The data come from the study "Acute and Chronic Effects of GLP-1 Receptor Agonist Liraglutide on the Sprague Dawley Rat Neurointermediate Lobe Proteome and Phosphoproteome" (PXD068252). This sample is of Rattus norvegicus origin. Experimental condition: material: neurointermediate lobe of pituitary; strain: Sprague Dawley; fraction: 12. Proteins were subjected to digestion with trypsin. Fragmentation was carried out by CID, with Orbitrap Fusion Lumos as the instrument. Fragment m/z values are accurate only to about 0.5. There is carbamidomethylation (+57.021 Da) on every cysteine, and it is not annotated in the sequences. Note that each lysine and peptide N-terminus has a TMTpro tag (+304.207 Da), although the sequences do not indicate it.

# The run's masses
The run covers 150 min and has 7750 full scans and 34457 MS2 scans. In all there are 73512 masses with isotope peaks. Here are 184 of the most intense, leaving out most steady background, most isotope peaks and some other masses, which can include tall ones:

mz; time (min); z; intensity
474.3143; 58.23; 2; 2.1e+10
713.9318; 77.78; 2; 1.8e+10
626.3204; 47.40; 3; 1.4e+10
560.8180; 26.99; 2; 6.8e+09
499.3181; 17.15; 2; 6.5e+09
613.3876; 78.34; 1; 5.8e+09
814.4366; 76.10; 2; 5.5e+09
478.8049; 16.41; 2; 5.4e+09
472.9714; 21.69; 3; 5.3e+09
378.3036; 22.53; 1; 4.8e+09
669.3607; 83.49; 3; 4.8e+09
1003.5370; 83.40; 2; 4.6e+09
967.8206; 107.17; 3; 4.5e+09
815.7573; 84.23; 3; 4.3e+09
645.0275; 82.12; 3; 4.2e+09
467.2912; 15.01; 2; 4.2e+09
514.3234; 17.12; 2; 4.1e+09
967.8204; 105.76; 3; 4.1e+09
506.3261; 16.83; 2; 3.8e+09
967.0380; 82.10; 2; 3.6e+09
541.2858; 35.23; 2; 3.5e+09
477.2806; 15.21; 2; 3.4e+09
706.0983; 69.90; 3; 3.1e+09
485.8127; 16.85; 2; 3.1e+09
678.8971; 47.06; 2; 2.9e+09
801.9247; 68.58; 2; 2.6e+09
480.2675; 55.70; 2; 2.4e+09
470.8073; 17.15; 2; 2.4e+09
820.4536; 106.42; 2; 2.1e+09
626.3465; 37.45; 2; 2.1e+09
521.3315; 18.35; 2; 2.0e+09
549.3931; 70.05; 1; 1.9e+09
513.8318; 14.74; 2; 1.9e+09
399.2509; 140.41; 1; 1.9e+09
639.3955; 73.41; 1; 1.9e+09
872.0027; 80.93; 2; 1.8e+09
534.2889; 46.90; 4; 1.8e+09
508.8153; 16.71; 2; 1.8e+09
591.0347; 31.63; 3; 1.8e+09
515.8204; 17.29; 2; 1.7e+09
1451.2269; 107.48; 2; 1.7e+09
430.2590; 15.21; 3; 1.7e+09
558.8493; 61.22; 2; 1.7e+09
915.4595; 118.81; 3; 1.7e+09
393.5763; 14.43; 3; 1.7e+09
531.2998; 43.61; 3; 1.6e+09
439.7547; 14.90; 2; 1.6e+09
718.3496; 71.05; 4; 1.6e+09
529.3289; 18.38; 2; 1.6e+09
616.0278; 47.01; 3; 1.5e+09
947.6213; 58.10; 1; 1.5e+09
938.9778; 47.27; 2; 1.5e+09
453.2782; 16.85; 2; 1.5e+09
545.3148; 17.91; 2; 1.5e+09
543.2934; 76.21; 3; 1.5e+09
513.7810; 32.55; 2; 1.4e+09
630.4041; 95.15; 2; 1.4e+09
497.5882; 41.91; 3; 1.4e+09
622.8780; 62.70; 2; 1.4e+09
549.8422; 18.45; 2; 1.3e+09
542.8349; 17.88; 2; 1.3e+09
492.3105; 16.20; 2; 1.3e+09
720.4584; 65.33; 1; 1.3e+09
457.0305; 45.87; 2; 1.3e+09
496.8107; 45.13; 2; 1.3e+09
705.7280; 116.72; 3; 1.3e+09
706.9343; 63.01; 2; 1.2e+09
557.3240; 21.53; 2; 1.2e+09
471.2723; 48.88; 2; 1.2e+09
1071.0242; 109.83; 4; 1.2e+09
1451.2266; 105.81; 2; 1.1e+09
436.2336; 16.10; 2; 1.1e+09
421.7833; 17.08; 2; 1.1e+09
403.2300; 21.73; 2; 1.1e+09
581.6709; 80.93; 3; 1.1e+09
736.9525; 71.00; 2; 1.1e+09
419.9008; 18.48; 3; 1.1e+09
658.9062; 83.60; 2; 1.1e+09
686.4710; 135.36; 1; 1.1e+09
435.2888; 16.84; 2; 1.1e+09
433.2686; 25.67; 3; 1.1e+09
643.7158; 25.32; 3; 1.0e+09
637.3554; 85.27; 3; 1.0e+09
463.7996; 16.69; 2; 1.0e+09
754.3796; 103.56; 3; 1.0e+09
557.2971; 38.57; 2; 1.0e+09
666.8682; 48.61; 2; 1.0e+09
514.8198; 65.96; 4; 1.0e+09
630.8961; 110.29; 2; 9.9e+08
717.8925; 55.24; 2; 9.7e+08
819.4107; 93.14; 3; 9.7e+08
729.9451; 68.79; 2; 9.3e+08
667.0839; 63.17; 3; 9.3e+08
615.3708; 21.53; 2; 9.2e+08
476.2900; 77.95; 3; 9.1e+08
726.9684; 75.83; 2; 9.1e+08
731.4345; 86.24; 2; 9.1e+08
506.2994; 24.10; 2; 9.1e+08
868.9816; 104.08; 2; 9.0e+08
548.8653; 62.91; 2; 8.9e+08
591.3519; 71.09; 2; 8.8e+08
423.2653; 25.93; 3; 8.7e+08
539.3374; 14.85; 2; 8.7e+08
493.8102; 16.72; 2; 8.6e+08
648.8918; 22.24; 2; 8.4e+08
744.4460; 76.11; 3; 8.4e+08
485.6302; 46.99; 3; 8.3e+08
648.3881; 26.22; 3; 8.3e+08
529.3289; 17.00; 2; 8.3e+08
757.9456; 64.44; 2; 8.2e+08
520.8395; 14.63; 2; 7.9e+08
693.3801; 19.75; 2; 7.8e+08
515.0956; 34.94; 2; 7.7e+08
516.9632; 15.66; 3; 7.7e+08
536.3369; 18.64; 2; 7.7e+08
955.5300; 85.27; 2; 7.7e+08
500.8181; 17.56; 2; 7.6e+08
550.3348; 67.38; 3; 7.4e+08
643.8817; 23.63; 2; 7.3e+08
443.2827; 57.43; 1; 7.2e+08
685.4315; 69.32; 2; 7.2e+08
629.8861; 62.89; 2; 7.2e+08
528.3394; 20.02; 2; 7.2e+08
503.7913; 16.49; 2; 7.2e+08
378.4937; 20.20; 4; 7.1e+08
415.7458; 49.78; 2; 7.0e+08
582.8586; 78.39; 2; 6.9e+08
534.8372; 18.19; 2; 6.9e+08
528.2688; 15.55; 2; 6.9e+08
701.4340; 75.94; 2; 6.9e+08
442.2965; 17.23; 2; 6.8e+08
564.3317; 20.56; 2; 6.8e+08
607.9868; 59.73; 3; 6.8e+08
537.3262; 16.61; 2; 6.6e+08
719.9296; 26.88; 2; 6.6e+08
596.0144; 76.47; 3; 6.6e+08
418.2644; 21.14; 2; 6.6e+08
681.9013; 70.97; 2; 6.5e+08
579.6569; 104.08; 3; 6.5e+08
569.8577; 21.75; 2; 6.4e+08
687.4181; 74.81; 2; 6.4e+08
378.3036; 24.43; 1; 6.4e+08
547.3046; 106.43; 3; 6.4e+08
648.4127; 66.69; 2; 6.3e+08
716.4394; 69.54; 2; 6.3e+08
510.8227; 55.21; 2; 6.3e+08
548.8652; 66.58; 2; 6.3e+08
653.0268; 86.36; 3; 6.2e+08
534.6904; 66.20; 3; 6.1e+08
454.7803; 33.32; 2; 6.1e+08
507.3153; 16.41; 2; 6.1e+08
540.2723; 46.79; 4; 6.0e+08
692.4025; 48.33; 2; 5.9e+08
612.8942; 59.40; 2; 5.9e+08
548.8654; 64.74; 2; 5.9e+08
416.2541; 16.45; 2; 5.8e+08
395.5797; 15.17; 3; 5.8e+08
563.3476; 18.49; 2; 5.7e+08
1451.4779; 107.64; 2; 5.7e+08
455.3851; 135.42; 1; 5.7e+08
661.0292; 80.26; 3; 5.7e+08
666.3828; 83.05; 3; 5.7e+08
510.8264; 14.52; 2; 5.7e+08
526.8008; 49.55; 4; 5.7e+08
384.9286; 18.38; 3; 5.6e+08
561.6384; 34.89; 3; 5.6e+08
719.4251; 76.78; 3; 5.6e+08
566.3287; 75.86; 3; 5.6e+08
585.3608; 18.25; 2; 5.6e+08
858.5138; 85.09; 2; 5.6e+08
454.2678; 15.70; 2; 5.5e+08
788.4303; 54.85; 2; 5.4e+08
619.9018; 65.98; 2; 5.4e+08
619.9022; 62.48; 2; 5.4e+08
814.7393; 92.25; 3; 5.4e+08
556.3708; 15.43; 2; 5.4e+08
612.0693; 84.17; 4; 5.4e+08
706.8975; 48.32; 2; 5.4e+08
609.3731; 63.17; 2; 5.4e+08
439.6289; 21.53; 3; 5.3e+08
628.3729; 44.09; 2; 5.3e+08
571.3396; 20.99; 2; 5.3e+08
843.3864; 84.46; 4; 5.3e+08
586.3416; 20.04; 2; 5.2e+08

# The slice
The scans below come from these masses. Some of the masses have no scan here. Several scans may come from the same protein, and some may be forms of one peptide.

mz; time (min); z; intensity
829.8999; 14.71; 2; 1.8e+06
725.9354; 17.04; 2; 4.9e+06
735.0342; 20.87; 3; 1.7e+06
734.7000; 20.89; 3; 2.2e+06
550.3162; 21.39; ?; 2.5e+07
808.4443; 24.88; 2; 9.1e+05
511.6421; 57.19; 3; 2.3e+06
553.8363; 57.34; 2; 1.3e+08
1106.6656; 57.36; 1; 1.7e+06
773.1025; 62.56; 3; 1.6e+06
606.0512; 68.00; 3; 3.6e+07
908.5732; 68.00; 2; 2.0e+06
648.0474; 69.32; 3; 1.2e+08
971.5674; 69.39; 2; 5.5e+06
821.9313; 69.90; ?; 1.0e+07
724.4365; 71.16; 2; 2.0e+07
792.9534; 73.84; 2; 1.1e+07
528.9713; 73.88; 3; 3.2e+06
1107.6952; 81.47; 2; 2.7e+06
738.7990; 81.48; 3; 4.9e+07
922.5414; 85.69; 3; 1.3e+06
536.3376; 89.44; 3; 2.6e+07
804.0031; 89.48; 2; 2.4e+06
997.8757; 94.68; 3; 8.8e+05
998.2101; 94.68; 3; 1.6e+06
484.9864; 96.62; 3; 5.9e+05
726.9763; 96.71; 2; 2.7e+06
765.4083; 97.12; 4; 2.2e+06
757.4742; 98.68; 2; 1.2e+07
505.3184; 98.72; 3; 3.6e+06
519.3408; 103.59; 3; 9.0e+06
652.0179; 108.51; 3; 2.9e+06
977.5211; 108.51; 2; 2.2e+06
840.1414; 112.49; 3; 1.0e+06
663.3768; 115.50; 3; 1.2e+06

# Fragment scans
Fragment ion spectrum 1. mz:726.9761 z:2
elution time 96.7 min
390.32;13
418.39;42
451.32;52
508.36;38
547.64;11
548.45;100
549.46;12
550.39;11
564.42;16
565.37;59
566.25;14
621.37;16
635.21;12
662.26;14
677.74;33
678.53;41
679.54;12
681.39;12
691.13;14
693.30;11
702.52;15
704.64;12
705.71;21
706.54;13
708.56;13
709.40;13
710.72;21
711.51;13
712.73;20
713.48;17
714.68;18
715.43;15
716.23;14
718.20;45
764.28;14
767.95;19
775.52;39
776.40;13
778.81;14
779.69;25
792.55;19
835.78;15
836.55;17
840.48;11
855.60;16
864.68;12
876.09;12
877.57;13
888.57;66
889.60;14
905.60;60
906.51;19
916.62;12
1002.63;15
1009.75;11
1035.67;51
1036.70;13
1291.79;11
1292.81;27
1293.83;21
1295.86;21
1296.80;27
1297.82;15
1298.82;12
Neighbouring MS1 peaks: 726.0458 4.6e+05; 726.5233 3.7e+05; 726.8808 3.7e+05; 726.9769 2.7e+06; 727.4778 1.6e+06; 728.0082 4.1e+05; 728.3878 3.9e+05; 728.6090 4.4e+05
Assignments:
m/z 451.32: y1 +K
m/z 548.45: y2 +P
m/z 775.52: y5 +GGI
m/z 888.57: y6 +I
m/z 1035.67: y7 +F
m/z 418.39: b1 +L
m/z 565.37: b2 +F
m/z 678.53: b3 +I
m/z 792.55: b5 +GG
m/z 905.60: b6 +I
m/z 1002.63: b7 +P
m/z 390.32: a1
m/z 877.57: a6
m/z 718.20: p-H2O^2+
m/z 549.46: y2 isotope
m/z 566.25: b2 isotope
m/z 679.54: b3 isotope
m/z 776.40: y5 isotope
m/z 889.60: y6 isotope
m/z 906.51: b6 isotope
m/z 1036.70: y7 isotope
Peptide call: LFIGGIPK [0.99]
Source protein: RNA-binding protein 47 (Rbm47, Q66H68)

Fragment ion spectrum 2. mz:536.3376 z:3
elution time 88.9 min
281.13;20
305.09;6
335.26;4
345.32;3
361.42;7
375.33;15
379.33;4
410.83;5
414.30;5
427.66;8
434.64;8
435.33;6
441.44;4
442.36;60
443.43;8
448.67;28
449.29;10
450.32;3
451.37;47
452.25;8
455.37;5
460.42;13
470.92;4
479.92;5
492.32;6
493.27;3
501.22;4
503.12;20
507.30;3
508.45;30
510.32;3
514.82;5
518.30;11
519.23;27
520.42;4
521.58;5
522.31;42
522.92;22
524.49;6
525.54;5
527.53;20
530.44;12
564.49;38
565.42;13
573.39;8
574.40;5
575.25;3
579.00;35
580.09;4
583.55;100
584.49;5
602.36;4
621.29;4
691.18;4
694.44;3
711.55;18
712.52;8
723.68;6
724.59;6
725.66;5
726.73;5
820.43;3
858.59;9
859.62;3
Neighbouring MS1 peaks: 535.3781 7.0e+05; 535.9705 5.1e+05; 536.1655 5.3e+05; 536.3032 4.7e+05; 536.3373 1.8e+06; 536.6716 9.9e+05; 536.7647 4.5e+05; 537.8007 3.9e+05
Assignments:
m/z 451.37: y1 +K
m/z 564.49: y2 +L
m/z 711.55: y3 +F
m/z 858.59: y4 +F
m/z 583.55: y7^2+ +PPL
m/z 442.36: b1 +H
m/z 375.33: b4^2+ +PPL
m/z 448.67: b5^2+ +F
m/z 522.31: b6^2+ +F
m/z 579.00: b7^2+ +L
m/z 414.30: a1
m/z 530.44: p-H2O^3+
m/z 443.43: b1 isotope
m/z 452.25: y1 isotope
m/z 565.42: y2 isotope
m/z 712.52: y3 isotope
m/z 859.62: y4 isotope
Peptide call: HPPLFFLK [0.98]
Source protein: ATP-binding cassette, subfamily A (ABC1), member 8a (Abca8a, D3ZCF8)

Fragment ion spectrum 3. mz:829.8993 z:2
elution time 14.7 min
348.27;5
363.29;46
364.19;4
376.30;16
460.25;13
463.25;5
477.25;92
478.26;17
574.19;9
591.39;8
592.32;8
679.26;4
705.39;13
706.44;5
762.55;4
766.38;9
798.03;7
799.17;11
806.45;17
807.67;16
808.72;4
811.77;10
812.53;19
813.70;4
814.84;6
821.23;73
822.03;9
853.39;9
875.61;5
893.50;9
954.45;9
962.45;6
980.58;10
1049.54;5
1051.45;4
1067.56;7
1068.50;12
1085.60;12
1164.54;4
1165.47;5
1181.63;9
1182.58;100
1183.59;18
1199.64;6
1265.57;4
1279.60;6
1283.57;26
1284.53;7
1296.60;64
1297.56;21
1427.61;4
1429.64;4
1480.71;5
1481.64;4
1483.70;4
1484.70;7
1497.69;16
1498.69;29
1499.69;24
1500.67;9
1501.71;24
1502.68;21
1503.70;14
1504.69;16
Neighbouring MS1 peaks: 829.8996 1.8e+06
Assignments:
m/z 363.29: y3 +STR
m/z 477.25: y4 +N
m/z 592.32: y5 +N(+0.98)
m/z 679.26: y6 +S
m/z 766.38: y7 +S
m/z 853.39: y8 +S
m/z 954.45: y9 +T
m/z 1068.50: y10 +N
m/z 1283.57: y12 +SQ
m/z 376.30: b1 +A
m/z 463.25: b2 +S
m/z 591.39: b3 +Q
m/z 705.39: b4 +N
m/z 806.45: b5 +T
m/z 893.50: b6 +S
m/z 980.58: b7 +S
m/z 1067.56: b8 +S
m/z 1182.58: b9 +N(+0.98)
m/z 1296.60: b10 +N
m/z 1484.70: b12 +ST
m/z 460.25: y4-NH3
m/z 1051.45: y10-NH3
m/z 1265.57: y12-H2O
m/z 875.61: b6-H2O
m/z 962.45: b7-H2O
m/z 1049.54: b8-H2O
m/z 1164.54: b9-H2O
m/z 1165.47: b9-NH3
m/z 1279.60: b10-NH3
m/z 348.27: a1
m/z 574.19: y5-H2O or b3-NH3
m/z 821.23: p-H2O^2+
m/z 364.19: y3 isotope
m/z 478.26: y4 isotope
m/z 706.44: b4 isotope
m/z 1183.59: b9 isotope
m/z 1284.53: y12 isotope
m/z 1297.56: b10 isotope
Peptide call: ASQNTSSSN(+0.98)NSTR [0.55]; else ASQNTSSSNN(+0.98)STR [0.45]
Localization is not certain.
Source protein: Zinc finger RNA-binding protein (Zfr, A0A8L2RAI7)

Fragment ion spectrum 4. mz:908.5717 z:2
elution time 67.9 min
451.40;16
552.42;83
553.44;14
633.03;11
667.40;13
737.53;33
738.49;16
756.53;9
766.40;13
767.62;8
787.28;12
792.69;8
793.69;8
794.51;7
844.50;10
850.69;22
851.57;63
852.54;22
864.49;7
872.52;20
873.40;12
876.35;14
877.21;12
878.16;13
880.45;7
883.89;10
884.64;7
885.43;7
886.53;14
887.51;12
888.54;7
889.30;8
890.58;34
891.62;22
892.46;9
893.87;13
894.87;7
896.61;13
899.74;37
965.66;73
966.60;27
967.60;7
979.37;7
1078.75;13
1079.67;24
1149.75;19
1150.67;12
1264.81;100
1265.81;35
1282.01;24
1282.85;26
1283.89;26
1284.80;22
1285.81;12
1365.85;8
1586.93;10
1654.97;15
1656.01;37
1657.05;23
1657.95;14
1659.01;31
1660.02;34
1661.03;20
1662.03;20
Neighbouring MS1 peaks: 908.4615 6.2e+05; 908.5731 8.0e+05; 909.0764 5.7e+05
Assignments:
m/z 451.40: y1 +K
m/z 552.42: y2 +T
m/z 667.40: y3 +D
m/z 738.49: y4 +A
m/z 851.57: y5 +L
m/z 966.60: y6 +D
m/z 1079.67: y7 +L
m/z 737.53: b1 +K
m/z 850.69: b2 +L
m/z 965.66: b3 +D
m/z 1078.75: b4 +L
m/z 1149.75: b5 +A
m/z 1264.81: b6 +D
m/z 633.03: b6^2+
m/z 1365.85: b7 +T
m/z 899.74: p-H2O^2+
m/z 553.44: y2 isotope
m/z 852.54: y5 isotope
m/z 967.60: y6 isotope
m/z 1150.67: b5 isotope
m/z 1265.81: b6 isotope
Peptide call: KLDLADTK [0.99]
Source protein: NADP-retinol dehydrogenase (Rdh11, Q6TUD3)

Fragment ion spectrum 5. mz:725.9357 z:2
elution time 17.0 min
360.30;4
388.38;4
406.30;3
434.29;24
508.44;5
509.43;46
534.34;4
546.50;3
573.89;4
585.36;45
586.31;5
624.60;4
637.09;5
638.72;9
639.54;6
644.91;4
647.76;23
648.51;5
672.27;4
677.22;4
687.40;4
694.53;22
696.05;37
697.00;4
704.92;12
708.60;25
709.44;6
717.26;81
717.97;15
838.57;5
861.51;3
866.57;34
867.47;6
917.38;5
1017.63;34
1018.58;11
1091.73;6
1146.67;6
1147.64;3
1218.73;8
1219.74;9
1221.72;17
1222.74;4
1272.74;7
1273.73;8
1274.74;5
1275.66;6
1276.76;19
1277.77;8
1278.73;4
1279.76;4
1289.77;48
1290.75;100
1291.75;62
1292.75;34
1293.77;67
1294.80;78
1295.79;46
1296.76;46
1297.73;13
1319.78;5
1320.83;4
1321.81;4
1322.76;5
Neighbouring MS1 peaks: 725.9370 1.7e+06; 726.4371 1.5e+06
Assignments:
m/z 360.30: y3 +GQR
m/z 585.36: y5 +PQ
m/z 1017.63: y6 +K
m/z 509.43: y6^2+
m/z 434.29: b1 +E
m/z 866.57: b2 +K
m/z 1091.73: b4 +PQ
m/z 1276.76: b6 +GQ
m/z 406.30: a1
m/z 838.57: a2
m/z 717.26: p-H2O^2+
m/z 586.31: y5 isotope
m/z 867.47: b2 isotope
m/z 1018.58: y6 isotope
m/z 1277.77: b6 isotope
Peptide call: EKPQGQR [0.80]
Source protein: Echinoderm microtubule-associated protein-like 4 (Eml4, A0A0G2K2Z0), if the peptide is right

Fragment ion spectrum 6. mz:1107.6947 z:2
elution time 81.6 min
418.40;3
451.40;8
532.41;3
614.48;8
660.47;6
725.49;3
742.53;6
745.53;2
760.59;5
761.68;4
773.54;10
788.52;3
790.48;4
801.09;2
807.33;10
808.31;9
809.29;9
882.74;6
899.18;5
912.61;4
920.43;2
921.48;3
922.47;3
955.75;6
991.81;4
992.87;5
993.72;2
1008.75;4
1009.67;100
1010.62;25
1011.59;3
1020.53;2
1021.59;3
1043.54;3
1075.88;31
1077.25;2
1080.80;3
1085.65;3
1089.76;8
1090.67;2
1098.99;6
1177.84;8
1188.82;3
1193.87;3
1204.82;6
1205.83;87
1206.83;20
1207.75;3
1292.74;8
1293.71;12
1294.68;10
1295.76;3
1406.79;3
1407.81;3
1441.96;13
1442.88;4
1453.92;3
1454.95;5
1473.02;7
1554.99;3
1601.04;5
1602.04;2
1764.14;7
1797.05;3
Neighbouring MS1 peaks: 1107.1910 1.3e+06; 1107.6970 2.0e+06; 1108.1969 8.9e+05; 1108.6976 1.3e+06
Assignments:
m/z 451.40: y1 +K
m/z 614.48: y2 +Y
m/z 742.53: y3 +Q
m/z 912.61: y5 +GL
m/z 1009.67: y6 +P
m/z 1441.96: y7 +K
m/z 1554.99: y8 +L
m/z 1797.05: y10 +NQ
m/z 899.18: y10^2+
m/z 418.40: b1 +L
m/z 532.41: b2 +N
m/z 660.47: b3 +Q
m/z 773.54: b4 +L
m/z 1205.83: b5 +K
m/z 1473.02: b8 +PGL
m/z 1601.04: b9 +Q
m/z 1764.14: b10 +Y
m/z 725.49: y3-NH3
m/z 1188.82: b5-NH3
m/z 1454.95: b8-H2O
m/z 745.53: a4
m/z 1177.84: a5
m/z 1010.62: y6 isotope
m/z 1206.83: b5 isotope
m/z 1442.88: y7 isotope
m/z 1602.04: b9 isotope
Peptide call: LNQLKPGLQYK [0.99]
Source protein: Interleukin enhancer-binding factor 3 (Ilf3, Q9JIL3)

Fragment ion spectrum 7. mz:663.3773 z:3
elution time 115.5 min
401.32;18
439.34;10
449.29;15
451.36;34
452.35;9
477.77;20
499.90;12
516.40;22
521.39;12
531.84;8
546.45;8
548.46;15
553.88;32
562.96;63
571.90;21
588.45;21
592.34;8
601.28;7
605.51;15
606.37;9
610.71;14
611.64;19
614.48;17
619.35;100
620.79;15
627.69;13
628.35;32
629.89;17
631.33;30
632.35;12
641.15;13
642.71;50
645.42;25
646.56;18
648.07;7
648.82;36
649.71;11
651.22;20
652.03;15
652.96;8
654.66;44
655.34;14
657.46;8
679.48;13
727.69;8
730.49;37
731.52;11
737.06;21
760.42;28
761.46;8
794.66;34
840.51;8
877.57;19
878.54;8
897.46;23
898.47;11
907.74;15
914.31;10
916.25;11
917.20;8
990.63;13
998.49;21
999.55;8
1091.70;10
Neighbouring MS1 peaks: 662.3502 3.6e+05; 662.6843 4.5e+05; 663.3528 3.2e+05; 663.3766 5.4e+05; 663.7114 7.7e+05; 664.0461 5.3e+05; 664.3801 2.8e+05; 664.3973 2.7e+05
Assignments:
m/z 401.32: y3 +LLR
m/z 516.40: y4 +D
m/z 631.33: y5 +N(+0.98)
m/z 760.42: y6 +E
m/z 897.46: y7 +H
m/z 449.29: y7^2+
m/z 998.49: y8 +T
m/z 499.90: y8^2+
m/z 629.89: y10^2+ +FL
m/z 588.45: b3 +GIL
m/z 730.49: b5 +AA
m/z 877.57: b6 +F
m/z 990.63: b7 +L
m/z 1091.70: b8 +T
m/z 546.45: b8^2+
m/z 679.48: b10^2+ +HE
m/z 737.06: b11^2+ +N(+0.98)
m/z 794.66: b12^2+ +D
m/z 907.74: b14^2+ +LL
m/z 632.35: y5 isotope
m/z 731.52: b5 isotope
m/z 761.46: y6 isotope
m/z 878.54: b6 isotope
m/z 898.47: y7 isotope
m/z 999.55: y8 isotope
Peptide call: GILAAFLTHEN(+0.98)DLLR [0.99]
Source protein: UDP-glucose glycoprotein glucosyltransferase 2 (ENSRNOG00000063112, A0A8I6AAP2)

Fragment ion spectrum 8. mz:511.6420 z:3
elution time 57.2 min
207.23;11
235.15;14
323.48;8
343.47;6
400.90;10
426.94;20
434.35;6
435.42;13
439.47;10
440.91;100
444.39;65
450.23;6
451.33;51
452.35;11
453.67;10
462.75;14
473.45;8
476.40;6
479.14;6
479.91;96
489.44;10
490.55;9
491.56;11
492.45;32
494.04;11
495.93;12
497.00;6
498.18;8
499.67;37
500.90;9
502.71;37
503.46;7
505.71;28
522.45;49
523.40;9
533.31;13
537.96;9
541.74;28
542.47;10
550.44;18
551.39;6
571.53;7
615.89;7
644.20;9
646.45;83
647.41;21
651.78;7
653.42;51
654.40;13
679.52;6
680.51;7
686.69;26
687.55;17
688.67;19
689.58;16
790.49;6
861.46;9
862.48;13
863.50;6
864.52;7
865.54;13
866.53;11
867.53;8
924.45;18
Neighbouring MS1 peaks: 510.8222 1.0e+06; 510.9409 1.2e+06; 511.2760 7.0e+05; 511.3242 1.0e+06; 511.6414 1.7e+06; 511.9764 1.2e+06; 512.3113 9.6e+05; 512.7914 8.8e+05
Assignments:
m/z 451.33: y1 +K
m/z 522.45: y2 +A
m/z 653.42: y3 +M
m/z 790.49: y4 +H
m/z 444.39: y5^2+ +P
m/z 550.44: y7^2+ +VI
m/z 533.31: b2 +EV
m/z 646.45: b3 +I
m/z 440.91: b5^2+ +PH
m/z 862.48: b5-H2O
m/z 505.71: p-H2O^3+
m/z 452.35: y1 isotope
m/z 523.40: y2 isotope
m/z 647.41: b3 isotope
m/z 654.40: y3 isotope
m/z 863.50: b5-H2O isotope
Peptide call: EVIPHMAK [0.99]
Source protein: UDP-glucose glycoprotein glucosyltransferase 2 (ENSRNOG00000063112, A0A8I6AAP2)

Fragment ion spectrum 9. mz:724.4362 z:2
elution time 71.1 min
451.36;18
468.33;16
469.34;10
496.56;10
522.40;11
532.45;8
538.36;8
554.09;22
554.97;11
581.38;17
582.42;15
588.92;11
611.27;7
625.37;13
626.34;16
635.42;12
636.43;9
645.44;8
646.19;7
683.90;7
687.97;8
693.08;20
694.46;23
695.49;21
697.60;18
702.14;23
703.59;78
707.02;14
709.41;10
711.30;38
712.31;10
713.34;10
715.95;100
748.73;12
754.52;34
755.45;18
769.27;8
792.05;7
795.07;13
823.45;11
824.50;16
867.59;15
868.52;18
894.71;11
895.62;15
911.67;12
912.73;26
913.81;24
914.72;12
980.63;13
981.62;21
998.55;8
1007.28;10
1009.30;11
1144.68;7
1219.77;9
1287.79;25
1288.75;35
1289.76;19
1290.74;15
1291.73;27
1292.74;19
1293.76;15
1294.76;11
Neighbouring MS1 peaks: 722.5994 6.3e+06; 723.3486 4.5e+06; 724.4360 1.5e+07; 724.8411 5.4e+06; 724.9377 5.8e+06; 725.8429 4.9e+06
Assignments:
m/z 451.36: y1 +K
m/z 538.36: y2 +S
m/z 625.37: y3 +S
m/z 754.52: y4 +E
m/z 867.59: y5 +I
m/z 980.63: y6 +L
m/z 468.33: b1 +Y
m/z 581.38: b2 +L
m/z 694.46: b3 +I
m/z 823.45: b4 +E
m/z 755.45: y4 isotope
Peptide call: YLIESSK [0.99]
Source protein: UDP-glucose glycoprotein glucosyltransferase 2 (ENSRNOG00000063112, A0A8I6AAP2)

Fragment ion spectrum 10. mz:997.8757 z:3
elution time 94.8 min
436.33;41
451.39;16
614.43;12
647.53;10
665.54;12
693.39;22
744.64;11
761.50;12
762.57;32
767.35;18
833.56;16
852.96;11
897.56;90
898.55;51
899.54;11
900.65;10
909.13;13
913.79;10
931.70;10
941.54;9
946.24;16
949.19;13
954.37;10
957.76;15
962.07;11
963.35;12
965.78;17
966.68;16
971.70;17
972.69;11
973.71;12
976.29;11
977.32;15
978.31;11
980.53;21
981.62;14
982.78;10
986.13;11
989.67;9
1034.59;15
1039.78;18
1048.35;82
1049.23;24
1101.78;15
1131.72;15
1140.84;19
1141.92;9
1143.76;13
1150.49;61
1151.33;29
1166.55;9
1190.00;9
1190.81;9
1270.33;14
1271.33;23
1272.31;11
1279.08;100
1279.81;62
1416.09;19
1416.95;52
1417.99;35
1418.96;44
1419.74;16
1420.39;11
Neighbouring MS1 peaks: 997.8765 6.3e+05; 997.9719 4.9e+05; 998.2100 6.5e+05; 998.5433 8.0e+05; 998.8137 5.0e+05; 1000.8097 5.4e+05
Assignments:
m/z 451.39: y1 +K
m/z 614.43: y2 +Y
m/z 897.56: y4 +PW
m/z 946.24: y11^2+
m/z 1150.49: y15^2+
m/z 767.35: y15^3+
m/z 1279.08: y17^2+ +PC
m/z 436.33: b1 +M
m/z 693.39: b3 +PC
m/z 1048.35: b14^2+
m/z 1190.00: b16^2+ +PW
m/z 1271.33: b17^2+ +Y
m/z 1101.78: y14^2+ or b7
m/z 898.55: y4 isotope
Peptide call: MPCPPLTGMSQGTKPWYK [0.90]
Source protein: Sema domain, immunoglobulin domain (Ig), short basic domain, secreted, (Semaphorin) 3E (Predicted) (Sema3e, A6K5F8)

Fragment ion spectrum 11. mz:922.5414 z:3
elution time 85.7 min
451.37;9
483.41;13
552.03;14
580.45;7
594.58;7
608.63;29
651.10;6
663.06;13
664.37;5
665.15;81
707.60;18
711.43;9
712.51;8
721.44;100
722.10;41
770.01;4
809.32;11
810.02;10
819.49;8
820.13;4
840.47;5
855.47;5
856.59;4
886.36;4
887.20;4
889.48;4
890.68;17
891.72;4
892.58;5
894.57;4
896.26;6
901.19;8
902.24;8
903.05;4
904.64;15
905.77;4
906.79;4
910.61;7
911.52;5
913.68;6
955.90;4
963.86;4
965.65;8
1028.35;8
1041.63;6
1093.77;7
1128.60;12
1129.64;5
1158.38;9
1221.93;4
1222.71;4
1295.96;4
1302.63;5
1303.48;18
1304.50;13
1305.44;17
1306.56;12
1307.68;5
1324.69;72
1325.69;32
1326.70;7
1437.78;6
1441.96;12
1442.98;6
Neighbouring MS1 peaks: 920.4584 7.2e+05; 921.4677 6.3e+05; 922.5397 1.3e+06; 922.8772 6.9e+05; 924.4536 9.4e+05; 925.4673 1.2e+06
Assignments:
m/z 451.37: y1 +K
m/z 580.45: y2 +E
m/z 711.43: y3 +M
m/z 840.47: y4 +E
m/z 1041.63: y6 +NS
m/z 1128.60: y7 +S
m/z 1324.69: y9 +PV
m/z 663.06: y9^2+
m/z 1437.78: y10 +I
m/z 901.19: y13^2+ +HLL
m/z 965.65: b3 +LKD
m/z 483.41: b3^2+
m/z 552.03: b4^2+ +H
m/z 608.63: b5^2+ +L
m/z 665.15: b6^2+ +L
m/z 1441.96: b7 +I
m/z 721.44: b7^2+
m/z 770.01: b8^2+ +P
m/z 819.49: b9^2+ +V
m/z 963.86: b12^2+ +SNS
m/z 1028.35: b13^2+ +E
m/z 1093.77: b14^2+ +M
m/z 1158.38: b15^2+ +E
m/z 1129.64: y7 isotope
m/z 1325.69: y9 isotope
m/z 1442.98: b7 isotope
Peptide call: LKDHLLIPVSNSEMEK [0.99]
Source protein: N(G),N(G)-dimethylarginine dimethylaminohydrolase 1 (Ddah1, O08557)

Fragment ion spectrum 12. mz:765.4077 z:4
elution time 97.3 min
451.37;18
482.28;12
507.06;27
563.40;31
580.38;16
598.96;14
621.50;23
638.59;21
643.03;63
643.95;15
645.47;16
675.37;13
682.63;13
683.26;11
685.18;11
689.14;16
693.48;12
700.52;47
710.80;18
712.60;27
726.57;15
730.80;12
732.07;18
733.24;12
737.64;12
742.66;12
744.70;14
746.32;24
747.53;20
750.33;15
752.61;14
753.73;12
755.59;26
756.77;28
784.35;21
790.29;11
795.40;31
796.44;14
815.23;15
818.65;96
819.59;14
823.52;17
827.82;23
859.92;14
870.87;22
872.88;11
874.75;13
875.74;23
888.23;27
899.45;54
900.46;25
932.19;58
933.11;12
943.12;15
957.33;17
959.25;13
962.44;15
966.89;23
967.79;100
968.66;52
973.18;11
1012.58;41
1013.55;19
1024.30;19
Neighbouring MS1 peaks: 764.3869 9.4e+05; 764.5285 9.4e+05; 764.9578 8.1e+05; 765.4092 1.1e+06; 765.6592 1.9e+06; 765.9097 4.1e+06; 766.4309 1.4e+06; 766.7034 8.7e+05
Assignments:
m/z 482.28: y4
m/z 795.40: y7 +PSE
m/z 643.03: y9^2+ +GK
m/z 700.52: y10^2+ +D
m/z 818.65: y12^2+ +VH
m/z 932.19: y14^2+ +NI
m/z 967.79: y15^2+ +A
m/z 1024.30: y16^2+ +I
m/z 784.35: b4
m/z 899.45: b5 +D
m/z 1012.58: b6 +L
m/z 888.23: b13^2+
m/z 796.44: y7 isotope
m/z 900.46: b5 isotope
m/z 1013.55: b6 isotope
Peptide call: NTTYDLIANIVHDGKPSEGSYR [0.99]
Source protein: Ubiquitin carboxyl-terminal hydrolase 39 (Usp39, A6IAA2)

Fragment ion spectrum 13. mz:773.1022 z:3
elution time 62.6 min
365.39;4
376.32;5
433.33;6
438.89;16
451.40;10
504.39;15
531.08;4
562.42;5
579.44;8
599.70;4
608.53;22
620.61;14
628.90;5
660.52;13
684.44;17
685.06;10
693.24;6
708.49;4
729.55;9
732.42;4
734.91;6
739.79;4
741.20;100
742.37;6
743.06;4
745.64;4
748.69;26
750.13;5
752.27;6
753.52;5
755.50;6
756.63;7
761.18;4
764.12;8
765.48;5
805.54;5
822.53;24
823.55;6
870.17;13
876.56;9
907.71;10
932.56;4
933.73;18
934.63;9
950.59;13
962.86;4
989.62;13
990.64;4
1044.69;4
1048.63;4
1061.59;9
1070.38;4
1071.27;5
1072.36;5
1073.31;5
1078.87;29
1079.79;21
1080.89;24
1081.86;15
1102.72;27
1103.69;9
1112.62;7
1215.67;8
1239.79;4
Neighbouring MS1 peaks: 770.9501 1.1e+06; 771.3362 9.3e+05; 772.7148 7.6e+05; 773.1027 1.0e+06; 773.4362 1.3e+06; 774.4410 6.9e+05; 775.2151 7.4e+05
Assignments:
m/z 451.40: y1 +K
m/z 579.44: y2 +Q
m/z 708.49: y3 +E
m/z 765.48: y4 +G
m/z 822.53: y5 +G
m/z 950.59: y6 +Q
m/z 1215.67: y8 +HQ
m/z 608.53: y8^2+
m/z 907.71: y13^2+
m/z 376.32: b1 +A
m/z 504.39: b2 +Q
m/z 729.55: b4 +PQ
m/z 876.56: b5 +F
m/z 438.89: b5^2+
m/z 989.62: b6 +L
m/z 1102.72: b7 +I
m/z 1239.79: b8 +H
m/z 620.61: b8^2+
m/z 684.44: b9^2+ +Q
m/z 748.69: b10^2+ +Q
m/z 870.17: b13^2+ +GGE
m/z 433.33: y1-H2O
m/z 562.42: y2-NH3
m/z 932.56: y6-H2O
m/z 1061.59: y7-NH3
m/z 823.55: y5 isotope
m/z 990.64: b6 isotope
m/z 1103.69: b7 isotope
Peptide call: AQPQFLIHQQGGEQK [0.99]
Source protein: Ankyrin repeat domain containing 50 (Ankrd50, F1LWB9)

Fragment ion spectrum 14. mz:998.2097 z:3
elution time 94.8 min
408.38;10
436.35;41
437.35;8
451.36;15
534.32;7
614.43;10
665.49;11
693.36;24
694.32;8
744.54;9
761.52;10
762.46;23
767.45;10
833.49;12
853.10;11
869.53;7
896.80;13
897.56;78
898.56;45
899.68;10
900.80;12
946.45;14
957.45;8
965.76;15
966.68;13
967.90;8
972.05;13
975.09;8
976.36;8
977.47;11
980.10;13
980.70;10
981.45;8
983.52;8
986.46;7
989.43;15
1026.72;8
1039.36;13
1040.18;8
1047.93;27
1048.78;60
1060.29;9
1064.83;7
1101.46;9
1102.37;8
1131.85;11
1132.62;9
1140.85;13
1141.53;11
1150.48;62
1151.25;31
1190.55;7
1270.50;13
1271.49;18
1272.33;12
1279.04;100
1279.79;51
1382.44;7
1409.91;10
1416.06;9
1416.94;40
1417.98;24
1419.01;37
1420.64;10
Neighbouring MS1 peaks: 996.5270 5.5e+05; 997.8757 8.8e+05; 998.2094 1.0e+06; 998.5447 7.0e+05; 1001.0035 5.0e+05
Assignments:
m/z 451.36: y1 +K
m/z 614.43: y2 +Y
m/z 897.56: y4 +PW
m/z 946.45: y11^2+
m/z 1150.48: y15^2+
m/z 767.45: y15^3+
m/z 1279.04: y17^2+ +PC
m/z 853.10: y17^3+
m/z 436.35: b1 +M
m/z 693.36: b3 +PC
m/z 1271.49: b17^2+
m/z 869.53: b5-H2O
m/z 983.52: b6-NH3
m/z 408.38: a1
m/z 762.46: a4
m/z 665.49: y5^2+ or a3
m/z 1101.46: b7 or y14^2+
m/z 437.35: b1 isotope
m/z 694.32: b3 isotope
m/z 898.56: y4 isotope
Peptide call: MPCPPLTGMSQGTKPWYK as its M+1 isotope [0.85]
Source protein: Sema domain, immunoglobulin domain (Ig), short basic domain, secreted, (Semaphorin) 3E (Predicted) (Sema3e, A6K5F8)

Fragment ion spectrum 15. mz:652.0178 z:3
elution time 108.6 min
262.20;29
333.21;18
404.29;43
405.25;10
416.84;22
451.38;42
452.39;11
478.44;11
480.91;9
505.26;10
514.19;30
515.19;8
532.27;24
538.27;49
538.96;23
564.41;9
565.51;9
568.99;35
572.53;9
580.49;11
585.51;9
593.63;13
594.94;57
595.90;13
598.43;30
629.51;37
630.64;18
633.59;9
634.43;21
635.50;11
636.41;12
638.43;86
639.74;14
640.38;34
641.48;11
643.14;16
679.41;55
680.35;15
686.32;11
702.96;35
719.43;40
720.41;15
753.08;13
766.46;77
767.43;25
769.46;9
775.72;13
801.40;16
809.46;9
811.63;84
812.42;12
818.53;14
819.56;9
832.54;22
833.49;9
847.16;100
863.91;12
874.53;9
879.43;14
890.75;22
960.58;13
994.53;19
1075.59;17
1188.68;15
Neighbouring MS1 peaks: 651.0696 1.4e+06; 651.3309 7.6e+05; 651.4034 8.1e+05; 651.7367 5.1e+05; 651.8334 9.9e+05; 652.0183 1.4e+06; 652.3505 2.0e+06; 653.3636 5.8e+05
Assignments:
m/z 262.20: y2 +SR
m/z 333.21: y3 +A
m/z 532.27: y5 +QA
m/z 679.41: y6 +F
m/z 766.46: y7 +S
m/z 879.43: y8 +L
m/z 994.53: y9 +D
m/z 719.43: b3 +VWE
m/z 832.54: b4 +L
m/z 960.58: b5 +Q
m/z 1075.59: b6 +D
m/z 1188.68: b7 +L
m/z 594.94: b7^2+
m/z 638.43: b8^2+ +S
m/z 811.63: b11^2+ +FQA
m/z 847.16: b12^2+ +A
m/z 890.75: b13^2+ +S
m/z 629.51: b8-H2O^2+
m/z 702.96: b9-H2O^2+
m/z 404.29: y4 or b1
m/z 680.35: y6 isotope
m/z 720.41: b3 isotope
m/z 767.43: y7 isotope
m/z 833.49: b4 isotope
Peptide call: VWELQDLSFQAASR [0.99]
Source protein: UDP-glucose glycoprotein glucosyltransferase 2 (ENSRNOG00000063112, A0A8I6AAP2)

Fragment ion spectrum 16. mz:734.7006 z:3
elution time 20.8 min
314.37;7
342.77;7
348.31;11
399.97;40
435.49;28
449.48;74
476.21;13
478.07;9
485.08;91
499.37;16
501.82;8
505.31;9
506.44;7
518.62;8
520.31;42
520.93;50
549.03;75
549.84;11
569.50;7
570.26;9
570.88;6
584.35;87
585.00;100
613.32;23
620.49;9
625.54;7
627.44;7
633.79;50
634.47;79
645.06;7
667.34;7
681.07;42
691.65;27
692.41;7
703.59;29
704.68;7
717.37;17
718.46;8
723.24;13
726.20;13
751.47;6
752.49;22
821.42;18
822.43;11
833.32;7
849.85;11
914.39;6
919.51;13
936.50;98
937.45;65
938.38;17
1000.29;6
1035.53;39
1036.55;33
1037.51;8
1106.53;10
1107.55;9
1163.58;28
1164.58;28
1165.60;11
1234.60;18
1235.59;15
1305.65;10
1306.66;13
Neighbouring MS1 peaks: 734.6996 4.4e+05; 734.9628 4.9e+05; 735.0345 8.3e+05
Assignments:
m/z 505.31: y4
m/z 821.42: y7 +STQ
m/z 936.50: y8 +N(+0.98)
m/z 1035.53: y9 +V
m/z 518.62: y9^2+
m/z 1106.53: y10 +A
m/z 1163.58: y11 +G
m/z 1234.60: y12 +A
m/z 1305.65: y13 +A
m/z 499.37: b2 +GH
m/z 627.44: b3 +Q
m/z 314.37: b3^2+
m/z 342.77: b4^2+ +G
m/z 399.97: b5^2+ +N
m/z 449.48: b6^2+ +V
m/z 485.08: b7^2+ +A
m/z 520.31: b8^2+ +A
m/z 549.03: b9^2+ +G
m/z 584.35: b10^2+ +A
m/z 633.79: b11^2+ +V
m/z 691.65: b12^2+ +N(+0.98)
m/z 849.85: b15^2+ +STQ
m/z 717.37: y6-NH3
m/z 919.51: y8-NH3
m/z 667.34: b4-NH3
m/z 718.46: y6-NH3 isotope
m/z 822.43: y7 isotope
m/z 937.45: y8 isotope
m/z 1036.55: y9 isotope
m/z 1235.59: y12 isotope
Peptide call: GHQGNVAAGAVN(+0.98)STQSNER [0.60]; else GHQGNVAAGAVNSTQ(+0.98)SNER [0.15]; else GHQGNVAAGAVNSTQSN(+0.98)ER [0.15]
Localization is not certain.
Source protein: Synemin (Synm, G3V9G5)

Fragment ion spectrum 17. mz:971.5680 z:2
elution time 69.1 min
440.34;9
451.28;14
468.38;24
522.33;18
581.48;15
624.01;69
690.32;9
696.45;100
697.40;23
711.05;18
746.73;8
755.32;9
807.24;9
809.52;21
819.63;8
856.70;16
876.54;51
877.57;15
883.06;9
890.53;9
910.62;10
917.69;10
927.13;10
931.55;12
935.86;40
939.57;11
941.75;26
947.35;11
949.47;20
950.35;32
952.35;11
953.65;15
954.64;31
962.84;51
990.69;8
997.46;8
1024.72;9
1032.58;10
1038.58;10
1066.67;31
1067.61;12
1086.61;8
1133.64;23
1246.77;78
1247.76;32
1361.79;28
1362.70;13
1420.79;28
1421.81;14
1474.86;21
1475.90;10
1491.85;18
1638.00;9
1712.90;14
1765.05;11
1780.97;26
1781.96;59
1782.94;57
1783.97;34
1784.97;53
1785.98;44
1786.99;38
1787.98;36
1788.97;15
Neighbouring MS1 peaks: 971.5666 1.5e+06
Assignments:
m/z 451.28: y1 +K
m/z 522.33: y2 +A
m/z 876.54: y5 +PQE
m/z 1032.58: y6 +R
m/z 1133.64: y7 +T
m/z 1246.77: y8 +I
m/z 624.01: y8^2+
m/z 1361.79: y9 +D
m/z 1474.86: y10 +I
m/z 468.38: b1 +Y
m/z 581.48: b2 +I
m/z 696.45: b3 +D
m/z 809.52: b4 +I
m/z 910.62: b5 +T
m/z 1066.67: b6 +R
m/z 1420.79: b9 +PQE
m/z 711.05: b9^2+
m/z 1491.85: b10 +A
m/z 440.34: a1
m/z 962.84: p-H2O^2+
m/z 697.40: b3 isotope
m/z 877.57: y5 isotope
m/z 1067.61: b6 isotope
m/z 1247.76: y8 isotope
m/z 1362.70: y9 isotope
m/z 1421.81: b9 isotope
m/z 1475.90: y10 isotope
Peptide call: YIDITRPQEAK [0.99]
Source protein: Reticulon-1 (Rtn1, Q64548)

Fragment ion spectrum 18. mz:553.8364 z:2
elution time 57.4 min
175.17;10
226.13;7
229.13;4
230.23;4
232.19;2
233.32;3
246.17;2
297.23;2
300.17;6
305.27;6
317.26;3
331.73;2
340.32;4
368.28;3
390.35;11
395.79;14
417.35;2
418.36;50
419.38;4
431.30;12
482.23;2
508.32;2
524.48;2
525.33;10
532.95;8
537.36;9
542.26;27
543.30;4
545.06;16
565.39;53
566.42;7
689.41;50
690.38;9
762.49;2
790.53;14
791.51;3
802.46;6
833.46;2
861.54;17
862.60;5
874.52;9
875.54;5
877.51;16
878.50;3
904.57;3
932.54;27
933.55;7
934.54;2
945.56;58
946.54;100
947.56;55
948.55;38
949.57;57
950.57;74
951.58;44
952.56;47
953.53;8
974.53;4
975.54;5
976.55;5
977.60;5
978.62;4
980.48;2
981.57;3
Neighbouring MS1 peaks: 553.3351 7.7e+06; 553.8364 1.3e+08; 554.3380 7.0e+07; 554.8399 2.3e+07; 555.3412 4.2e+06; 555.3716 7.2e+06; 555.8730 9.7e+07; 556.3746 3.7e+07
Assignments:
m/z 175.17: y1 +R
m/z 246.17: y2 +A
m/z 317.26: y3 +A
m/z 542.26: y5 +PQ
m/z 689.41: y6 +F
m/z 418.36: b1 +L
m/z 565.39: b2 +F
m/z 790.53: b4 +PQ
m/z 861.54: b5 +A
m/z 932.54: b6 +A
m/z 229.13: y2-NH3
m/z 300.17: y3-NH3
m/z 525.33: y5-NH3
m/z 390.35: a1
m/z 537.36: a2
m/z 762.49: a4
m/z 904.57: a6
m/z 545.06: p-H2O^2+
m/z 419.38: b1 isotope
m/z 543.30: y5 isotope
m/z 566.42: b2 isotope
m/z 690.38: y6 isotope
m/z 791.51: b4 isotope
m/z 862.60: b5 isotope
m/z 933.55: b6 isotope
Peptide call: LFPQAAR [0.99]
Source protein: ATP-binding cassette, subfamily A (ABC1), member 8a (Abca8a, D3ZCF8)

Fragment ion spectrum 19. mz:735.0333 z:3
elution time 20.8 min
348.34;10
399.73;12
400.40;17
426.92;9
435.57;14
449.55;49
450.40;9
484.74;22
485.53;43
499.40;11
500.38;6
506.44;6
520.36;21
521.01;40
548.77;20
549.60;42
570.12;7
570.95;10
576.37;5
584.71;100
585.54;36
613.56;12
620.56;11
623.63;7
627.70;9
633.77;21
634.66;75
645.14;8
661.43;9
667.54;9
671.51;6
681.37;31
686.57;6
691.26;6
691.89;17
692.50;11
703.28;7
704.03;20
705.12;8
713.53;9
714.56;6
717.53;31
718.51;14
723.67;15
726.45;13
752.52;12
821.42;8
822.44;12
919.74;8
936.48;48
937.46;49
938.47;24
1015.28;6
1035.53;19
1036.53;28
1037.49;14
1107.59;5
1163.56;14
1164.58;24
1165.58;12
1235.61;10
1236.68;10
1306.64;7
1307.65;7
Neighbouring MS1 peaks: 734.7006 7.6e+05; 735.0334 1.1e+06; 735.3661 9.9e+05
Assignments:
m/z 506.44: y4
m/z 822.44: y7 +STQ
m/z 936.48: y8 +N
m/z 1035.53: y9 +V
m/z 1163.56: y11 +GA
m/z 703.28: y14^2+ +VAA
m/z 499.40: b2 +GH
m/z 399.73: b5^2+ +QGN
m/z 449.55: b6^2+ +V
m/z 484.74: b7^2+ +A
m/z 520.36: b8^2+ +A
m/z 548.77: b9^2+ +G
m/z 584.71: b10^2+ +A
m/z 633.77: b11^2+ +V
m/z 691.26: b12^2+ +N
Peptide call: GHQGNVAAGAVNSTQSN(+0.98)ER as its M+1 isotope [0.55]; else GHQGNVAAGAVNSTQ(+0.98)SNER as its M+1 isotope [0.25]; else GHQGNVAAGAVN(+0.98)STQSNER as its M+1 isotope [0.10]
Source protein: Synemin (Synm, G3V9G5)

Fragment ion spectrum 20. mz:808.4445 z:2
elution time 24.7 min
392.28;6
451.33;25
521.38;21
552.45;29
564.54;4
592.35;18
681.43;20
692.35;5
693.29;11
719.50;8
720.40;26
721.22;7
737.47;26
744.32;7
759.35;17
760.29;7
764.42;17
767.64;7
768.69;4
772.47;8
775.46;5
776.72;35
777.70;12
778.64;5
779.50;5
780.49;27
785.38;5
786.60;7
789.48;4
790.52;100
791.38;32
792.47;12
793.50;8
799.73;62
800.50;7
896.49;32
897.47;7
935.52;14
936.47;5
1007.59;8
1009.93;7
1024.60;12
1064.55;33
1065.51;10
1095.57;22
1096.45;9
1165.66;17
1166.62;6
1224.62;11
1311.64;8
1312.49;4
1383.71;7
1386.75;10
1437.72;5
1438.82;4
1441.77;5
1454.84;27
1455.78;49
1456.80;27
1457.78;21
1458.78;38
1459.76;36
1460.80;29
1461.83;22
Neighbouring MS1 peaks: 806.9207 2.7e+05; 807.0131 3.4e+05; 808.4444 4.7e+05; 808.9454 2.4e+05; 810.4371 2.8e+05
Assignments:
m/z 451.33: y1 +K
m/z 552.45: y2 +T
m/z 681.43: y3 +E
m/z 896.49: y5 +SQ
m/z 1024.60: y6 +Q
m/z 1095.57: y7 +A
m/z 1224.62: y8 +E
m/z 392.28: b1 +S
m/z 521.38: b2 +E
m/z 592.35: b3 +A
m/z 720.40: b4 +Q
m/z 935.52: b6 +SQ
m/z 1064.55: b7 +E
m/z 1165.66: b8 +T
m/z 1007.59: y6-NH3
m/z 789.48: b5-H2O
m/z 692.35: a4
m/z 799.73: p-H2O^2+
m/z 721.22: b4 isotope
m/z 897.47: y5 isotope
m/z 936.47: b6 isotope
m/z 1065.51: b7 isotope
m/z 1096.45: y7 isotope
m/z 1166.62: b8 isotope
Peptide call: SEAQSQETK [0.99]
Source protein: Sorting nexin 25 (Snx25, A0A8I5ZS17)

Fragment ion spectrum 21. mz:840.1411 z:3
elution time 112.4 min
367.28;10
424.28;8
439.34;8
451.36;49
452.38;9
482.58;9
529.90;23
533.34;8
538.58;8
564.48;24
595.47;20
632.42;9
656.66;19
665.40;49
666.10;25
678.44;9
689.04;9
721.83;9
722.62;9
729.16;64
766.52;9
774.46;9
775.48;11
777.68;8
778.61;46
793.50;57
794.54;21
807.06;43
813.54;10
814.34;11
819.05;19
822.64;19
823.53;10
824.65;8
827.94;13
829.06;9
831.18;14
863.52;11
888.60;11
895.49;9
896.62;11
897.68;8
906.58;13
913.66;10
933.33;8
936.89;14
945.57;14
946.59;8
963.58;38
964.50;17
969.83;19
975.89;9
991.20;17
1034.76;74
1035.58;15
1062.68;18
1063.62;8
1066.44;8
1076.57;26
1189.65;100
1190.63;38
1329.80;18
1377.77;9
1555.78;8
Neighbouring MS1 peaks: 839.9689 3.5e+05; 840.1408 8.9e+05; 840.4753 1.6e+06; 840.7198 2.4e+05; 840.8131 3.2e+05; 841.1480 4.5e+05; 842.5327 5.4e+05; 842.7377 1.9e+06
Assignments:
m/z 451.36: y1 +K
m/z 564.48: y2 +I
m/z 678.44: y3 +N
m/z 793.50: y4 +N(+0.98)
m/z 906.58: y5 +L
m/z 963.58: y6 +G
m/z 482.58: y6^2+
m/z 1062.68: y7 +V
m/z 1329.80: y10 +PGI
m/z 665.40: y10^2+
m/z 933.33: y15^2+
m/z 1076.57: b7
m/z 1189.65: b8 +L
m/z 595.47: b8^2+
m/z 729.16: b11^2+ +PGI
m/z 1555.78: b12 +V
m/z 778.61: b12^2+
m/z 807.06: b13^2+ +G
m/z 863.52: b14^2+ +L
m/z 1034.76: b17^2+ +N(+0.98)NI
m/z 775.48: y4-H2O
m/z 888.60: y5-H2O
m/z 945.57: y6-H2O
m/z 895.49: b6-H2O
m/z 452.38: y1 isotope
m/z 794.54: y4 isotope
m/z 964.50: y6 isotope
m/z 1063.62: y7 isotope
m/z 1190.63: b8 isotope
Peptide call: AYDGTTYLPGIVGLN(+0.98)NIK [0.90]; else AYDGTTYLPGIVGLNN(+0.98)IK [0.05]
Localization is not certain.
Source protein: Ubiquitin carboxyl-terminal hydrolase 39 (Usp39, A6IAA2)

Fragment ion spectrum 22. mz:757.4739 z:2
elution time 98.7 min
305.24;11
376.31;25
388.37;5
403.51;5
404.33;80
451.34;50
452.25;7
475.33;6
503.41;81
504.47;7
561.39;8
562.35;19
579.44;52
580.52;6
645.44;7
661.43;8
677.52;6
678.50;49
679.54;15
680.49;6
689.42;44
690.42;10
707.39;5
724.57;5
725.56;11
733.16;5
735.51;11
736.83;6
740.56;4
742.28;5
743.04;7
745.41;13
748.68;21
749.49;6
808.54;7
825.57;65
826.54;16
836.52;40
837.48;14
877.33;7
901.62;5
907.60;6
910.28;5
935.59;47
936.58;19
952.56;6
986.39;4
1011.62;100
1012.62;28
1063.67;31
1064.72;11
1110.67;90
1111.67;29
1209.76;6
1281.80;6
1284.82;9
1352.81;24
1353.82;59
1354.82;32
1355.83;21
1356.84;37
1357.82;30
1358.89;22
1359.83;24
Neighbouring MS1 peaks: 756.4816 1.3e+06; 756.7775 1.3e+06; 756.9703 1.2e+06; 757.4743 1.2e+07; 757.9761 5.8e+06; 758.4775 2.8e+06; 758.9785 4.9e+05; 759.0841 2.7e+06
Assignments:
m/z 451.34: y1 +K
m/z 579.44: y2 +Q
m/z 678.50: y3 +V
m/z 825.57: y4 +F
m/z 1011.62: y5 +W
m/z 1110.67: y6 +V
m/z 404.33: b1 +V
m/z 503.41: b2 +V
m/z 689.42: b3 +W
m/z 836.52: b4 +F
m/z 935.59: b5 +V
m/z 1063.67: b6 +Q
m/z 561.39: y2-H2O
m/z 562.35: y2-NH3
m/z 376.31: a1
m/z 475.33: a2
m/z 907.60: a5
m/z 748.68: p-H2O^2+
m/z 452.25: y1 isotope
m/z 504.47: b2 isotope
m/z 580.52: y2 isotope
m/z 679.54: y3 isotope
m/z 690.42: b3 isotope
m/z 826.54: y4 isotope
m/z 837.48: b4 isotope
m/z 936.58: b5 isotope
m/z 1012.62: y5 isotope
m/z 1064.72: b6 isotope
m/z 1111.67: y6 isotope
Peptide call: VVWFVQK [0.99]
Source protein: Sema domain, immunoglobulin domain (Ig), short basic domain, secreted, (Semaphorin) 3E (Predicted) (Sema3e, A6K5F8)

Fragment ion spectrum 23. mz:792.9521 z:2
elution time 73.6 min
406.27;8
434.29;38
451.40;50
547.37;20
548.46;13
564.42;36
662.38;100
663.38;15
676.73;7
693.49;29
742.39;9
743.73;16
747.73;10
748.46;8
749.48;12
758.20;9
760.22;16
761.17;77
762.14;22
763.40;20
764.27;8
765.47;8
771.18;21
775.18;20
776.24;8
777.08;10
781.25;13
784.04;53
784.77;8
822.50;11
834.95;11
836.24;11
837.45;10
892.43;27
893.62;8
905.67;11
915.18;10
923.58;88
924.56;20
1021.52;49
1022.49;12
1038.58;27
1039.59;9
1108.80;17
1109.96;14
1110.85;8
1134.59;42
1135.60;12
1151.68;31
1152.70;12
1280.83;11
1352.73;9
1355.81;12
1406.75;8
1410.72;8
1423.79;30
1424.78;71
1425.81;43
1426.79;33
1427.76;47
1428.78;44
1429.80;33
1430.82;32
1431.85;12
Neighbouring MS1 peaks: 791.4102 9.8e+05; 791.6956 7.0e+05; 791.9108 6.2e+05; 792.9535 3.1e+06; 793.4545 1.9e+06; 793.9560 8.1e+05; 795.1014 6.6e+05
Assignments:
m/z 451.40: y1 +K
m/z 564.42: y2 +L
m/z 693.49: y3 +E
m/z 822.50: y4 +E
m/z 923.58: y5 +T
m/z 1038.58: y6 +D
m/z 1151.68: y7 +I
m/z 434.29: b1 +E
m/z 547.37: b2 +I
m/z 662.38: b3 +D
m/z 763.40: b4 +T
m/z 892.43: b5 +E
m/z 1021.52: b6 +E
m/z 1134.59: b7 +L
m/z 406.27: a1
m/z 784.04: p-H2O^2+
m/z 663.38: b3 isotope
m/z 764.27: b4 isotope
m/z 893.62: b5 isotope
m/z 924.56: y5 isotope
m/z 1022.49: b6 isotope
m/z 1039.59: y6 isotope
m/z 1135.60: b7 isotope
m/z 1152.70: y7 isotope
Peptide call: EIDTEELK [0.99]
Source protein: UDP-glucose glycoprotein glucosyltransferase 2 (ENSRNOG00000063112, A0A8I6AAP2)

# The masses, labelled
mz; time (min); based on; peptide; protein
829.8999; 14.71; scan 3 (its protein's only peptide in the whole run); ASQNTSSSN(+0.98)NSTR (site uncertain); Zfr (rests on one peptide)
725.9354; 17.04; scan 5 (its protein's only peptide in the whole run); EKPQGQR (uncertain); Eml4, if the peptide is right (rests on one peptide)
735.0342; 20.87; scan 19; GHQGNVAAGAVNSTQSN(+0.98)ER as its M+1 isotope (uncertain); Synm
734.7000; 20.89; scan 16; GHQGNVAAGAVN(+0.98)STQSNER (site uncertain); Synm
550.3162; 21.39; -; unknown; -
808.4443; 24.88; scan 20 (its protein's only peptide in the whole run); SEAQSQETK; Snx25 (rests on one peptide)
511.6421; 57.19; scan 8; EVIPHMAK; UDP-glucose glycoprotein glucosyltransferase 2 (A0A8I6AAP2)
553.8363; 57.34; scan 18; LFPQAAR; Abca8a
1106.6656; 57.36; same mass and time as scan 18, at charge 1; LFPQAAR; Abca8a
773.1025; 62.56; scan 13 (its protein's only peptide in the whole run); AQPQFLIHQQGGEQK; Ankrd50 (rests on one peptide)
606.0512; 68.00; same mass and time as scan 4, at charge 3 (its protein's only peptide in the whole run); KLDLADTK; Rdh11 (rests on one peptide)
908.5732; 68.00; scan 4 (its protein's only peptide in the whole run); KLDLADTK; Rdh11 (rests on one peptide)
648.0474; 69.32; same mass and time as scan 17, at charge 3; YIDITRPQEAK; Rtn1
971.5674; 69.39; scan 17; YIDITRPQEAK; Rtn1
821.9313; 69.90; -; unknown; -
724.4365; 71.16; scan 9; YLIESSK; UDP-glucose glycoprotein glucosyltransferase 2 (A0A8I6AAP2)
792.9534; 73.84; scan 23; EIDTEELK; UDP-glucose glycoprotein glucosyltransferase 2 (A0A8I6AAP2)
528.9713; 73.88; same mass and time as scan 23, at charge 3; EIDTEELK; UDP-glucose glycoprotein glucosyltransferase 2 (A0A8I6AAP2)
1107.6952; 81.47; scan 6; LNQLKPGLQYK; Ilf3
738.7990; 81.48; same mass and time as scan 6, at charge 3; LNQLKPGLQYK; Ilf3
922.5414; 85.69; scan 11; LKDHLLIPVSNSEMEK; Ddah1
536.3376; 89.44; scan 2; HPPLFFLK; Abca8a
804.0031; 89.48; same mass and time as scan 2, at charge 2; HPPLFFLK; Abca8a
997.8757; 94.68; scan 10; MPCPPLTGMSQGTKPWYK; Sema3e
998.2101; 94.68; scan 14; MPCPPLTGMSQGTKPWYK as its M+1 isotope; Sema3e
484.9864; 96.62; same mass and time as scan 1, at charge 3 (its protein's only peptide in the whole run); LFIGGIPK; Rbm47 (rests on one peptide)
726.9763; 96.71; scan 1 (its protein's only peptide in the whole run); LFIGGIPK; Rbm47 (rests on one peptide)
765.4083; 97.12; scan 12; NTTYDLIANIVHDGKPSEGSYR; Usp39
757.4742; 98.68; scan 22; VVWFVQK; Sema3e
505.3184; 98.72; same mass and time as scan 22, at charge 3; VVWFVQK; Sema3e
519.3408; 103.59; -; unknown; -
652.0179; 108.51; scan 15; VWELQDLSFQAASR; UDP-glucose glycoprotein glucosyltransferase 2 (A0A8I6AAP2)
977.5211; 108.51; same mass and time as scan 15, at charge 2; VWELQDLSFQAASR; UDP-glucose glycoprotein glucosyltransferase 2 (A0A8I6AAP2)
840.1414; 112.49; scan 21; AYDGTTYLPGIVGLN(+0.98)NIK (site uncertain); Usp39
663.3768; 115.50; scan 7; GILAAFLTHEN(+0.98)DLLR; UDP-glucose glycoprotein glucosyltransferase 2 (A0A8I6AAP2)

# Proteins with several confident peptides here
- Scans 2 and 18: 2 peptides of ATP-binding cassette, subfamily A (ABC1), member 8a (Abca8a, D3ZCF8). These scans cover residues 438-445 and 1538-1544 of its 1624 residues.
- Scans 7, 8, 9, 15 and 23: 5 peptides of UDP-glucose glycoprotein glucosyltransferase 2 (ENSRNOG00000063112, A0A8I6AAP2). These scans cover residues 301-307, 314-327, 639-646, 799-813 and 1281-1288 of its 1519 residues.
- Scans 10, 14 and 22: 2 peptides of Sema domain, immunoglobulin domain (Ig), short basic domain, secreted, (Semaphorin) 3E (Predicted) (Sema3e, A6K5F8). These scans cover residues 611-617 and 694-711 of its 775 residues.
- Scans 12 and 21: 2 peptides of Ubiquitin carboxyl-terminal hydrolase 39 (Usp39, A6IAA2). These scans cover residues 213-230 and 493-514 of its 568 residues.